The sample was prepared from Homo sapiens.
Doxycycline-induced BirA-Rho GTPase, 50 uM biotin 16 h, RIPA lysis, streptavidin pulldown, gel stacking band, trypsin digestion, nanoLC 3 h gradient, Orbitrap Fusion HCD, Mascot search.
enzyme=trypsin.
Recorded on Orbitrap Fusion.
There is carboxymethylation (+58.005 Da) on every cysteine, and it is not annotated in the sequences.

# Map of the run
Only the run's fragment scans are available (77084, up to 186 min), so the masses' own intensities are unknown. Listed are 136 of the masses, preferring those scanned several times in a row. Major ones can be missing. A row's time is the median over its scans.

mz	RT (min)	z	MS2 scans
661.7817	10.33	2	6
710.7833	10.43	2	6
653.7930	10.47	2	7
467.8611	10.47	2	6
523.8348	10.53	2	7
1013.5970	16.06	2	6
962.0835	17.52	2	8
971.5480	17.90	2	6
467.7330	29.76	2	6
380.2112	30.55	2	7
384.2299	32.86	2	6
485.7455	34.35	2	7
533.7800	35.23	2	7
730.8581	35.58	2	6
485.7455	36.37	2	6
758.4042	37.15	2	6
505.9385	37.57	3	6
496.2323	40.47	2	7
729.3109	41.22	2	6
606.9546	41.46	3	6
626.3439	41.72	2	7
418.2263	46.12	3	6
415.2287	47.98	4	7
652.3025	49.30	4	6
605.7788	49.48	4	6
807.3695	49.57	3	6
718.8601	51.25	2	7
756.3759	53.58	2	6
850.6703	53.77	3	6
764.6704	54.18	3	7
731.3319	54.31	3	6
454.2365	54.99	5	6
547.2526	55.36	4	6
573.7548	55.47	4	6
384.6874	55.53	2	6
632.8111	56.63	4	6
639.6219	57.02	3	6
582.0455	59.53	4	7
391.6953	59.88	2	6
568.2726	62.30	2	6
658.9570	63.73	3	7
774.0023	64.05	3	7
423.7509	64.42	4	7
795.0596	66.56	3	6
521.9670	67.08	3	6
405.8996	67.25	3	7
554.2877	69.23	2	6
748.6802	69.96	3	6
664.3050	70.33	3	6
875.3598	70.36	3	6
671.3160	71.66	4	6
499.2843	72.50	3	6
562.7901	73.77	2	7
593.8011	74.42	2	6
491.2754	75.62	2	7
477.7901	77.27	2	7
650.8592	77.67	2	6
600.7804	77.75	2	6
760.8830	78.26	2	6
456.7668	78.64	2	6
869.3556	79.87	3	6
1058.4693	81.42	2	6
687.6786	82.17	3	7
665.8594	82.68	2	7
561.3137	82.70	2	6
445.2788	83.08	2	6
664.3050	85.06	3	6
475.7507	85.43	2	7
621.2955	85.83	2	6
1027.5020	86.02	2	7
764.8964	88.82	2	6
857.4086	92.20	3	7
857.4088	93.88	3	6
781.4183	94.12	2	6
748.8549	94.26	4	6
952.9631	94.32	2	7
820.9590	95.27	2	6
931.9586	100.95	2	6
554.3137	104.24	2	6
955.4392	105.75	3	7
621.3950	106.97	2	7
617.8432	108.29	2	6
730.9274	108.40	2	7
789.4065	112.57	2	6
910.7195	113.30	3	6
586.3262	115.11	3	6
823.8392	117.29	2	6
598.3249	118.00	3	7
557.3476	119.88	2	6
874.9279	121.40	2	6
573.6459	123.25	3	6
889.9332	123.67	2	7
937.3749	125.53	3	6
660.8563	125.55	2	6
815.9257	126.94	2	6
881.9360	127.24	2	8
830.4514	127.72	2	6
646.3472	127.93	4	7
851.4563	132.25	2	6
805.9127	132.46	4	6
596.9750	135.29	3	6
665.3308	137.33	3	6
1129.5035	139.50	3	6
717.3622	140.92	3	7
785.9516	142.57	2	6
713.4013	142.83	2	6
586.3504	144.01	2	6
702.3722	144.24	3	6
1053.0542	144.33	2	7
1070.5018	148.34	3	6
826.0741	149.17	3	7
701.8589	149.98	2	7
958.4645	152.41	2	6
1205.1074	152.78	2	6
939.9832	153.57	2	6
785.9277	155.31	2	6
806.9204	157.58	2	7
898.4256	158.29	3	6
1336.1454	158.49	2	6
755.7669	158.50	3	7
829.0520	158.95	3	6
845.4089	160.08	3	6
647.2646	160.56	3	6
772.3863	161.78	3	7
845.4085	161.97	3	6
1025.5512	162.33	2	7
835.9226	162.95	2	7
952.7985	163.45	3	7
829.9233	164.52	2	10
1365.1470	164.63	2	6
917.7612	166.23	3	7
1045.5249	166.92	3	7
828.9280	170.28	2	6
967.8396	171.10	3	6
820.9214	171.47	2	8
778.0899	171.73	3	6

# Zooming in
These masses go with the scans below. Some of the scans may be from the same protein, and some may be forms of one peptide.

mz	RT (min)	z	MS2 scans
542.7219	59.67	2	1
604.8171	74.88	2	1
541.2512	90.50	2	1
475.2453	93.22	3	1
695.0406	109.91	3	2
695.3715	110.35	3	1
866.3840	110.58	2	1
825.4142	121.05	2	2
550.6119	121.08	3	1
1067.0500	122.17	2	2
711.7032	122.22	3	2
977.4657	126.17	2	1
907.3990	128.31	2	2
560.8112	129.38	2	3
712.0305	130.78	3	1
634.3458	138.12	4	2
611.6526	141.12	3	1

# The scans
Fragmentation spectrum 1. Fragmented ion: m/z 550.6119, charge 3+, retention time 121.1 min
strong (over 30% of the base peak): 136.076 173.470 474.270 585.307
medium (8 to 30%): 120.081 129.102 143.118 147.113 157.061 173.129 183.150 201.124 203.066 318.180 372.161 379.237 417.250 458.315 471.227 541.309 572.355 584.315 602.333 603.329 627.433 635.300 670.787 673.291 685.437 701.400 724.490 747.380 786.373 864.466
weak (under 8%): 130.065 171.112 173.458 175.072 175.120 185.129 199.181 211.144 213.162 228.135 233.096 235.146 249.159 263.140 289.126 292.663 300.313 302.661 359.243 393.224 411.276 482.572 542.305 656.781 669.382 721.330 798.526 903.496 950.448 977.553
Ion assignments: 147.113 is y1+; 318.180 is y3+; 417.250 is y4+; 474.270 is y5+; 602.333 is y6+; 701.400 is y7+; 864.466 is y8+; 977.553 is y9+; 203.066 is b2+; 673.291 is b6+; 786.373 is b7+; 129.102 is y1-H2O+; 585.307 is y6-NH3+; 175.072 is a2+; 372.161 is internal PIC; 471.227 is internal PICV; 584.315 is internal PICVL; 747.380 is internal PICVLY; 136.076 is Imm-Y
What it could be: {"SDPICVLYVQGVGNK": 0.99}
Source protein: Copine-8 (CPNE8, Q86YQ8)

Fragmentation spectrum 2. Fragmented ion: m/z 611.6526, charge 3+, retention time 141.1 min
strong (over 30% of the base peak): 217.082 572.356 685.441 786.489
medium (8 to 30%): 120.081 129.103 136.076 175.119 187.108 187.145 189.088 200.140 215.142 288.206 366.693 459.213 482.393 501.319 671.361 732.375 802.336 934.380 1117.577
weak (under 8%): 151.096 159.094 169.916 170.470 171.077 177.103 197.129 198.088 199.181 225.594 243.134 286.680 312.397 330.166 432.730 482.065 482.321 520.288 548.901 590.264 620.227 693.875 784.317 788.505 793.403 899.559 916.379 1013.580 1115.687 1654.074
Ion assignments: 175.119 is y1+; 288.206 is y2+; 501.319 is y4+; 572.356 is y5+; 286.680 is y5++; 685.441 is y6+; 786.489 is y7+; 899.559 is y8+; 217.082 is b2+; 330.166 is b3+; 459.213 is b4+; 620.227 is b5+; 934.380 is b8+; 802.336 is b7-H2O+; 916.379 is b8-H2O+; 189.088 is a2+; 187.145 is internal IT-CO; 197.129 is internal IT-H2O; 215.142 is internal IT; 243.134 is internal EL
What it could be: {"SELECVTNITLANVIR": 0.99}
Source protein: Actin-binding protein WASF2 (WASF2, Q9Y6W5)

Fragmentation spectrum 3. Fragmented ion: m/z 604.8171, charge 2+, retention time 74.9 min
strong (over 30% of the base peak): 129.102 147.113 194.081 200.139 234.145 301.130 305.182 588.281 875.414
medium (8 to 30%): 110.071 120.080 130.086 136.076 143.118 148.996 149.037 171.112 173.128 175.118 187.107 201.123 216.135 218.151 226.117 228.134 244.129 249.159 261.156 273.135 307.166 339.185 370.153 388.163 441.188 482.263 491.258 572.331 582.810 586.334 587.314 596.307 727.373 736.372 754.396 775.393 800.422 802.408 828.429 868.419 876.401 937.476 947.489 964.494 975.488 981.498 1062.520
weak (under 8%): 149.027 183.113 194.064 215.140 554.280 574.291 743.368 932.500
Ion assignments: 147.113 is y1+; 234.145 is y2+; 482.263 is y4+; 868.419 is y7+; 981.498 is y8+; 491.258 is y8++; 228.134 is b2+; 727.373 is b6+; 828.429 is b7+; 975.488 is b8+; 1062.520 is b9+; 129.102 is y1-H2O+; 130.086 is y1-NH3+; 216.135 is y2-H2O+; 736.372 is y6-NH3+; 200.139 is a2+; 800.422 is a7+; 947.489 is a8+; 596.307 is prec-NH3++; 120.080 is Imm-F
What it could be: {"NLLDRDTFSK": 0.99}
Source protein: Copine-8 (CPNE8, Q86YQ8)

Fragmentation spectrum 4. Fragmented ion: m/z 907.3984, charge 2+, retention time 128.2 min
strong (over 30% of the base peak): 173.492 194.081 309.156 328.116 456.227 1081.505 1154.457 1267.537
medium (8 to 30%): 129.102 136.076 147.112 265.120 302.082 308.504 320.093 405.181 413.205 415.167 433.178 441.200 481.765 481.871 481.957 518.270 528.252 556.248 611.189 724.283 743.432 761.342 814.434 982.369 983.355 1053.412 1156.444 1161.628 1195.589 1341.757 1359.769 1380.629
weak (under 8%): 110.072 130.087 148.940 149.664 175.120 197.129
Ion assignments: 175.120 is y1+; 611.189 is y4+; 724.283 is y5+; 982.369 is y7+; 1053.412 is y8+; 1154.457 is y9+; 1267.537 is y10+; 1380.629 is y11+; 320.093 is b3+; 433.178 is b4+; 302.082 is b3-H2O+; 415.167 is b4-H2O+; 528.252 is b5-H2O+; 405.181 is a4+
What it could be: {"CGTIILTAEELNCCR selected as M+1": 0.99}
Source protein: Copine-8 (CPNE8, Q86YQ8)

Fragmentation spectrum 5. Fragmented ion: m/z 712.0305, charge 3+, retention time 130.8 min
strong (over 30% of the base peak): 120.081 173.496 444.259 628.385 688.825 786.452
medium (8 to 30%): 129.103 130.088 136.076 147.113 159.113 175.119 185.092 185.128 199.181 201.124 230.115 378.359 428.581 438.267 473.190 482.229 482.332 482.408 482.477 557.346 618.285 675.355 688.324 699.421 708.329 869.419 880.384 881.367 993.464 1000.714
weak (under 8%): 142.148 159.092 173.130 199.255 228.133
Ion assignments: 175.119 is y1+; 444.259 is y4+; 557.346 is y5+; 628.385 is y6+; 699.421 is y7+; 786.452 is y8+; 708.329 is b7+; 880.384 is b9+; 993.464 is b10+; 173.130 is internal LS-CO; 185.128 is internal AI; 201.124 is internal LS; 230.115 is internal TAG; 136.076 is Imm-Y
What it could be: {"YN(+0.98)STAGIGDLNQLSAAIPATR": 0.85, "something else": 0.15}
Source protein: Copine-8 (CPNE8, Q86YQ8)

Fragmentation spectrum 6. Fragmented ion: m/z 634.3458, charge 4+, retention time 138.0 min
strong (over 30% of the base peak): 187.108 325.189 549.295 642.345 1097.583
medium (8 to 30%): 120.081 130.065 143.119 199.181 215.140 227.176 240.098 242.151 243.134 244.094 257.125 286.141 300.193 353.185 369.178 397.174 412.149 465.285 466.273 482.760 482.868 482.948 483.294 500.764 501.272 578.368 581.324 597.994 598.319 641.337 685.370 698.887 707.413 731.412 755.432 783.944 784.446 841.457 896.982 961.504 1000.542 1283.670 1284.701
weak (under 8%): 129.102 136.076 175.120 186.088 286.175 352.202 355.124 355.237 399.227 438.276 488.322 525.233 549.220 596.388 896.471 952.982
Ion assignments: no assignments
What it could be: no confident match

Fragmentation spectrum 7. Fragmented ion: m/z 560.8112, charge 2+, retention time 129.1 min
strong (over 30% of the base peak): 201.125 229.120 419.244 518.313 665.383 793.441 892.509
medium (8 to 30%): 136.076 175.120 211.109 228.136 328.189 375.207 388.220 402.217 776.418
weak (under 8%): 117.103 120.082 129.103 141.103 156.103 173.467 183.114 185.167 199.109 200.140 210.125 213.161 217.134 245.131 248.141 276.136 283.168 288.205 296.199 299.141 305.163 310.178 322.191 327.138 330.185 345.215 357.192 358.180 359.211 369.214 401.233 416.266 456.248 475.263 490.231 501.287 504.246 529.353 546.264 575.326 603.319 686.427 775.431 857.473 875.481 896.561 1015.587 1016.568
Ion assignments: 175.120 is y1+; 322.191 is y2+; 419.244 is y3+; 518.313 is y4+; 665.383 is y5+; 793.441 is y6+; 892.509 is y7+; 229.120 is b2+; 328.189 is b3+; 456.248 is b4+; 603.319 is b5+; 305.163 is y2-NH3+; 401.233 is y3-H2O+; 402.217 is y3-NH3+; 501.287 is y4-NH3+; 776.418 is y6-NH3+; 875.481 is y7-NH3+; 211.109 is b2-H2O+; 310.178 is b3-H2O+; 201.125 is a2+; 575.326 is a5+; 185.167 is internal IV-CO; 200.140 is internal VQ-CO; 213.161 is internal IV; 217.134 is internal PF-CO; 228.136 is internal VQ; 245.131 is internal PF; 248.141 is internal QF-CO; 276.136 is internal QF; 375.207 is internal VQF; 120.082 is Imm-F
What it could be: {"DIVQFVPFR": 0.99}
Source protein: Copine-8 (CPNE8, Q86YQ8) (or a close relative)

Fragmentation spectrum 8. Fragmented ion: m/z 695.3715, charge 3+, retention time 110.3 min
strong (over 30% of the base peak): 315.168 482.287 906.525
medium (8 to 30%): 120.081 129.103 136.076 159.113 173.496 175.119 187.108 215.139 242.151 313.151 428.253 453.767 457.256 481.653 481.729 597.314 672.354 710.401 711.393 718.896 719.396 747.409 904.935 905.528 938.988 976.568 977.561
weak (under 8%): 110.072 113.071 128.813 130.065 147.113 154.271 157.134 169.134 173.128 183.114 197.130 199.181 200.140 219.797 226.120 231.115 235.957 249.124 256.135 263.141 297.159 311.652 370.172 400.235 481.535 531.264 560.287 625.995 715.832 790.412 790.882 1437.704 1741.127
Ion assignments: 175.119 is y1+; 482.287 is y4+; 597.314 is y5+; 710.401 is y6+; 906.525 is y8+; 453.767 is y8++; 977.561 is y9+; 718.896 is y13++; 747.409 is y14++; 187.108 is b2+; 315.168 is b3+; 428.253 is b4+; 297.159 is b3-H2O+; 159.113 is a2+; 169.134 is internal PV-CO; 197.130 is internal PV; 242.151 is internal QL; 313.151 is internal PTN; 370.172 is internal GPTN; 531.264 is internal PTNFA; 110.072 is Imm-H; 120.081 is Imm-F; 136.076 is Imm-Y; 719.396 is y13++ M+1
What it could be: {"SVQLYGPTNFAPVIN(+0.98)HVAR": 0.99}
Source protein: Copine-8 (CPNE8, Q86YQ8)

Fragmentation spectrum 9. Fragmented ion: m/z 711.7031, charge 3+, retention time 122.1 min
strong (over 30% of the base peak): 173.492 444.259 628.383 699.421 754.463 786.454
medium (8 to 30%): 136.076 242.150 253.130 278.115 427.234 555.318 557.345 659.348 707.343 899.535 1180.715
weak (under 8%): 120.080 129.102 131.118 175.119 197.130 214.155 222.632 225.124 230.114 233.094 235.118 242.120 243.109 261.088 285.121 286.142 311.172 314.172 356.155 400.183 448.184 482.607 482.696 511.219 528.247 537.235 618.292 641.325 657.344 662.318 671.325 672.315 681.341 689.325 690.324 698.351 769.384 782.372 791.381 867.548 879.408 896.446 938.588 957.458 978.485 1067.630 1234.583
Against scan 5, the neutral mass is about 0.98 Da lighter. The peaks in common include that scan's y1+, y4+, y5+, y6+, y7+ and y8+. Moved by the same mass: that scan's b7+ to 707.343.
Ion assignments: 175.119 is y1+; 444.259 is y4+; 222.632 is y4++; 557.345 is y5+; 628.383 is y6+; 699.421 is y7+; 786.454 is y8+; 899.535 is y9+; 278.115 is b2+; 537.235 is b5+; 707.343 is b7+; 1234.583 is b12+; 427.234 is y4-NH3+; 261.088 is b2-NH3+; 448.184 is b4-H2O+; 689.325 is b7-H2O+; 214.155 is internal QL-CO; 230.114 is internal TAG; 242.150 is internal QL; 243.109 is internal NQ; 286.142 is internal IGD; 400.183 is internal GDLN; 136.076 is Imm-Y
What it could be: {"YNSTAGIGDLNQLSAAIPATR": 0.99}
Source protein: Copine-8 (CPNE8, Q86YQ8)

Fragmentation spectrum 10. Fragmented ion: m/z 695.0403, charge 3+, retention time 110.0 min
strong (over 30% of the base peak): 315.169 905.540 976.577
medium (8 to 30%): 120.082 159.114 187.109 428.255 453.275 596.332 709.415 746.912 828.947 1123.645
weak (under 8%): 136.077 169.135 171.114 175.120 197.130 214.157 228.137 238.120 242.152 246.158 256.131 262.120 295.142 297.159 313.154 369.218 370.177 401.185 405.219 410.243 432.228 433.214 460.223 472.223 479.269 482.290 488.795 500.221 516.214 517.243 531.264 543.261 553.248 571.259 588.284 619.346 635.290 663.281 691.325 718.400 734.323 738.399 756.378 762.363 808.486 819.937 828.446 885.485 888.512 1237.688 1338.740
Relative to scan 8, this peptide measures about 0.99 Da lighter. The peaks in common include scan 8's b2+, b3+, b4+, y1+ and y4+. Moved by the same mass, divided by the ion's charge: that scan's y5+ to 596.332, y6+ to 709.415, y8+ to 905.540, y8++ to 453.275, y9+ to 976.577.
Ion assignments: 175.120 is y1+; 246.158 is y2+; 482.290 is y4+; 596.332 is y5+; 709.415 is y6+; 808.486 is y7+; 905.540 is y8+; 453.275 is y8++; 976.577 is y9+; 488.795 is y9++; 1123.645 is y10+; 1237.688 is y11+; 619.346 is y11++; 1338.740 is y12+; 718.400 is y13++; 746.912 is y14++; 828.446 is y15++; 187.109 is b2+; 315.169 is b3+; 428.255 is b4+; 888.512 is y8-NH3+; 738.399 is y14-NH3++; 819.937 is y15-NH3++; 297.159 is b3-H2O+; 410.243 is b4-H2O+; 159.114 is a2+; 169.135 is internal PV-CO; 171.114 is internal VA; 197.130 is internal PV; 214.157 is internal QL-CO; 228.137 is internal VQ; 238.120 is internal GPT-H2O; 242.152 is internal QL; 256.131 is internal GPT; 262.120 is internal NF; 295.142 is internal PTN-H2O; 313.154 is internal PTN; 370.177 is internal GPTN; 405.219 is internal QLY; 460.223 is internal PTNF; 531.264 is internal PTNFA; 120.082 is Imm-F; 136.077 is Imm-Y; 828.947 is y15++ M+1
What it could be: {"SVQLYGPTNFAPVINHVAR": 0.99}
Source protein: Copine-8 (CPNE8, Q86YQ8)

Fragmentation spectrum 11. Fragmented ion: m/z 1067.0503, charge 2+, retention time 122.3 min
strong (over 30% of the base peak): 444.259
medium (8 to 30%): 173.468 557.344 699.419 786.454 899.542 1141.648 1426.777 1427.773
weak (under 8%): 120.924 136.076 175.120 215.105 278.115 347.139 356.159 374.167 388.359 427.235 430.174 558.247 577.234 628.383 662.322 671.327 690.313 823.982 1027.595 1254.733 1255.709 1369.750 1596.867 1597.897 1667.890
Same neutral mass as scan 9, at another charge and at about the same time. Shared peaks include scan 9's b2+, y1+, y4+, y5+, y6+, y7+, y8+ and y9+.
Ion assignments: 175.120 is y1+; 444.259 is y4+; 557.344 is y5+; 628.383 is y6+; 699.419 is y7+; 786.454 is y8+; 899.542 is y9+; 1027.595 is y10+; 1141.648 is y11+; 1254.733 is y12+; 1369.750 is y13+; 1426.777 is y14+; 1596.867 is y16+; 278.115 is b2+; 427.235 is y4-NH3+; 347.139 is b3-H2O+; 577.234 is b6-NH3+; 690.313 is b7-NH3+; 374.167 is internal NSTA; 136.076 is Imm-Y; 1427.773 is y14+ M+1
What it could be: {"YNSTAGIGDLNQLSAAIPATR": 0.99}
Source protein: Copine-8 (CPNE8, Q86YQ8)

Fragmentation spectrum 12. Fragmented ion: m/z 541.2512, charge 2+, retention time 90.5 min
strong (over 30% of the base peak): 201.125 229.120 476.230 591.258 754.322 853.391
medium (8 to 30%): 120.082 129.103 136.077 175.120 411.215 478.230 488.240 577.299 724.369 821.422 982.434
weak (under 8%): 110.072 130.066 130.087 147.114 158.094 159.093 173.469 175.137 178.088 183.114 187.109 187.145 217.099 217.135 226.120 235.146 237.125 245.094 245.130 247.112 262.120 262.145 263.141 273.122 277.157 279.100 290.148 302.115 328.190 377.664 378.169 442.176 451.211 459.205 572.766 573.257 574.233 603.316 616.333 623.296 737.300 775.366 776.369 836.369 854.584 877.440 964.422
Ion assignments: 175.120 is y1+; 290.148 is y2+; 476.230 is y3+; 591.258 is y4+; 754.322 is y5+; 377.664 is y5++; 853.391 is y6+; 982.434 is y7+; 229.120 is b2+; 328.190 is b3+; 158.094 is y1-NH3+; 273.122 is y2-NH3+; 459.205 is y3-NH3+; 574.233 is y4-NH3+; 737.300 is y5-NH3+; 836.369 is y6-NH3+; 964.422 is y7-H2O+; 201.125 is a2+; 235.146 is internal VY-CO; 263.141 is internal VY; 279.100 is internal YD; 302.115 is internal DW; 378.169 is internal VYD; 136.077 is Imm-Y; 159.093 is Imm-W
What it could be: {"VEVYDWDR": 0.99}
Source protein: Copine-8 (CPNE8, Q86YQ8) (or a close relative)

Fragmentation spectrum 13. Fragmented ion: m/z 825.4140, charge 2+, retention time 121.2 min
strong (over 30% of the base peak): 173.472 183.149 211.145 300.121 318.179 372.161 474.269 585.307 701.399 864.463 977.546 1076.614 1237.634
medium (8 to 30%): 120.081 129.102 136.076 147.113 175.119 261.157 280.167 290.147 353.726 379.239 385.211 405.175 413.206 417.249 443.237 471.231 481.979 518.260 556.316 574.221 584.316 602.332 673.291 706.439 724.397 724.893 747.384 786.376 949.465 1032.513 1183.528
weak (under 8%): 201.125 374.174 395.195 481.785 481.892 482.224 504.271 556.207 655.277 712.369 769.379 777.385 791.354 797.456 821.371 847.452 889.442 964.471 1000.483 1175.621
Same neutral mass as scan 1, at another charge and at about the same time. Shared peaks include that scan's y1+, y3+, y4+, y5+, y6+, y7+, y8+ and y9+.
Ion assignments: 147.113 is y1+; 261.157 is y2+; 318.179 is y3+; 417.249 is y4+; 474.269 is y5+; 602.332 is y6+; 701.399 is y7+; 864.463 is y8+; 977.546 is y9+; 1076.614 is y10+; 1237.634 is y11+; 300.121 is b3+; 413.206 is b4+; 574.221 is b5+; 673.291 is b6+; 786.376 is b7+; 129.102 is y1-H2O+; 585.307 is y6-NH3+; 395.195 is b4-H2O+; 556.207 is b5-H2O+; 655.277 is b6-H2O+; 385.211 is a4+; 183.149 is internal PI-CO; 211.145 is internal PI; 372.161 is internal PIC; 374.174 is internal ICV; 471.231 is internal PICV; 584.316 is internal PICVL; 747.384 is internal PICVLY; 136.076 is Imm-Y
What it could be: {"SDPICVLYVQGVGNK": 0.99}
Source protein: Copine-8 (CPNE8, Q86YQ8)

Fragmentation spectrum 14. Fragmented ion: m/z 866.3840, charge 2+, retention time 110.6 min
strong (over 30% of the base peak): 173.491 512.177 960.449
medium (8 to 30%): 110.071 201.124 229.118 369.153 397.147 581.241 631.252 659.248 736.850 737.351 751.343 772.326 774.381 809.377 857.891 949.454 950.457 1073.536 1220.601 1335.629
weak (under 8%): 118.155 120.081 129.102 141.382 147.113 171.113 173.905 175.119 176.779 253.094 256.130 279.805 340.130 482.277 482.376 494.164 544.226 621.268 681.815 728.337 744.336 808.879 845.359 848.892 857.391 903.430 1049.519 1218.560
Ion assignments: 175.119 is y1+; 774.381 is y6+; 903.430 is y7+; 960.449 is y8+; 1073.536 is y9+; 1220.601 is y10+; 1335.629 is y11+; 736.850 is y12++; 808.879 is y14++; 397.147 is b4+; 512.177 is b5+; 659.248 is b6+; 772.326 is b7+; 728.337 is y12-NH3++; 494.164 is b5-H2O+; 544.226 is b10-H2O++; 369.153 is a4+; 631.252 is a6+; 744.336 is a7+; 857.391 is prec-H2O++; 857.891 is prec-NH3++; 171.113 is internal IG; 253.094 is internal HD; 340.130 is internal SHD; 110.071 is Imm-H; 120.081 is Imm-F; 737.351 is y12++ M+1; 809.377 is y14++ M+1
What it could be: {"DGSHDFIGEFTTSYR": 0.99}
Source protein: Copine-8 (CPNE8, Q86YQ8) (or a close relative)

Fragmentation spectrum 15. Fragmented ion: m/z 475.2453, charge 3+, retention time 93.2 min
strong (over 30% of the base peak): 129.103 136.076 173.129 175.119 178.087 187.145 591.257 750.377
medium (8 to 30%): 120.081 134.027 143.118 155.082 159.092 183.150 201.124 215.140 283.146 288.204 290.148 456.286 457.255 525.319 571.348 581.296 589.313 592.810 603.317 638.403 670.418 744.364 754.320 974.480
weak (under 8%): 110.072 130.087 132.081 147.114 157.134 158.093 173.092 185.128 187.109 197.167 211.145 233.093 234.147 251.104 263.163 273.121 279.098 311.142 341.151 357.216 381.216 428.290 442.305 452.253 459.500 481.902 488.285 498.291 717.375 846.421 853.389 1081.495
Against scan 12, this peptide measures about 342.23 Da heavier. The peaks in common include scan 12's y1+, y2+, y4+, y5+ and y6+. Moved by the same mass: that scan's b2+ to 571.348 (b5+ here), b3+ to 670.418 (b6+ here).
Ion assignments: 175.119 is y1+; 290.148 is y2+; 591.257 is y4+; 754.320 is y5+; 853.389 is y6+; 1081.495 is y8+; 215.140 is b2+; 442.305 is b4+; 571.348 is b5+; 670.418 is b6+; 158.093 is y1-NH3+; 273.121 is y2-NH3+; 187.145 is a2+; 357.216 is internal KVE; 456.286 is internal KVEV; 136.076 is Imm-Y; 159.092 is Imm-W
What it could be: {"TIKVEVYDWDR": 0.99}
Source protein: Copine-8 (CPNE8, Q86YQ8) (or a close relative)

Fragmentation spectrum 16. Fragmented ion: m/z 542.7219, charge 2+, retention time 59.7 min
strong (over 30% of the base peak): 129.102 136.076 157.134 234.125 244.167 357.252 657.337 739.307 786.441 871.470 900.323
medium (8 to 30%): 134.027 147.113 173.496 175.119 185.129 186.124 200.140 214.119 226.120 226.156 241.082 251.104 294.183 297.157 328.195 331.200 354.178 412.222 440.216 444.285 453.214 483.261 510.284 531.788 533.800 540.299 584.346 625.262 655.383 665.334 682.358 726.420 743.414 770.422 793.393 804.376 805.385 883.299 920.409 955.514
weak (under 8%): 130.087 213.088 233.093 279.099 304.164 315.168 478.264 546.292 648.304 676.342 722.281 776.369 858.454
Ion assignments: 175.119 is y1+; 453.214 is y3+; 625.262 is y5+; 739.307 is y6+; 900.323 is y7+; 185.129 is b2+; 722.281 is y6-NH3+; 883.299 is y7-NH3+; 157.134 is a2+; 136.076 is Imm-Y
What it could be: {"ALCNGDYDR": 0.99}
Source protein: Copine-8 (CPNE8, Q86YQ8) (or a close relative)

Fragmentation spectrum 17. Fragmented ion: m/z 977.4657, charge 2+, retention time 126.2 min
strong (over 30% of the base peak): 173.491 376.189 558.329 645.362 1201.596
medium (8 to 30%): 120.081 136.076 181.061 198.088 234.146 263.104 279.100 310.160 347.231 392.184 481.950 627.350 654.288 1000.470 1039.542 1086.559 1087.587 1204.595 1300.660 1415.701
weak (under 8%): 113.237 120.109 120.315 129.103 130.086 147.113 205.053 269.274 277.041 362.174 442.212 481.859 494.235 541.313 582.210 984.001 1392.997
Ion assignments: 147.113 is y1+; 234.146 is y2+; 347.231 is y3+; 558.329 is y5+; 645.362 is y6+; 1086.559 is y8+; 1201.596 is y9+; 1300.660 is y10+; 1415.701 is y11+; 263.104 is b2+; 376.189 is b3+; 654.288 is b5+; 129.103 is y1-H2O+; 130.086 is y1-NH3+; 627.350 is y6-H2O+; 279.100 is internal YD; 392.184 is internal DLY; 442.212 is internal SK(+226.08); 120.081 is Imm-F; 136.076 is Imm-Y
What it could be: {"FDLYDVDSK(+226.08)SPNLSK": 0.90}
Source protein: Copine-8 (CPNE8, Q86YQ8)

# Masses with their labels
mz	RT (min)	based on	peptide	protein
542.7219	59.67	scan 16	ALCNGDYDR	CPNE8 (or a close relative)
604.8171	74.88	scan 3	NLLDRDTFSK	CPNE8
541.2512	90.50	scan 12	VEVYDWDR	CPNE8 (or a close relative)
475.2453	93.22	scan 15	TIKVEVYDWDR	CPNE8 (or a close relative)
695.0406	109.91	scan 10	SVQLYGPTNFAPVINHVAR	CPNE8
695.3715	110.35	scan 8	SVQLYGPTNFAPVIN(+0.98)HVAR	CPNE8
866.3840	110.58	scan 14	DGSHDFIGEFTTSYR	CPNE8 (or a close relative)
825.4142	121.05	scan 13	SDPICVLYVQGVGNK	CPNE8
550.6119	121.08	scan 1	SDPICVLYVQGVGNK	CPNE8
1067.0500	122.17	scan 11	YNSTAGIGDLNQLSAAIPATR	CPNE8
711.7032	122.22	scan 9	YNSTAGIGDLNQLSAAIPATR	CPNE8
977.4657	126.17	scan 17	FDLYDVDSK(+226.08)SPNLSK	CPNE8
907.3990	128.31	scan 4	CGTIILTAEELNCCR selected as M+1	CPNE8
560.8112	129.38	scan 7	DIVQFVPFR	CPNE8 (or a close relative)
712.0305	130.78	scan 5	YN(+0.98)STAGIGDLNQLSAAIPATR	CPNE8
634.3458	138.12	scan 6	unknown	-
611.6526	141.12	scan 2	SELECVTNITLANVIR	WASF2

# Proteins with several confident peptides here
- Scans 1, 3, 4, 5, 7, 8, 9, 10, 11, 12, 13, 14, 15, 16 and 17: 11 peptides of Copine-8 (CPNE8, Q86YQ8). These scans cover residues 5-25, 34-58, 95-109, 143-157, 219-253, 406-424 and 499-507 of its 564 residues. 5 of the peptides could also come from a close relative.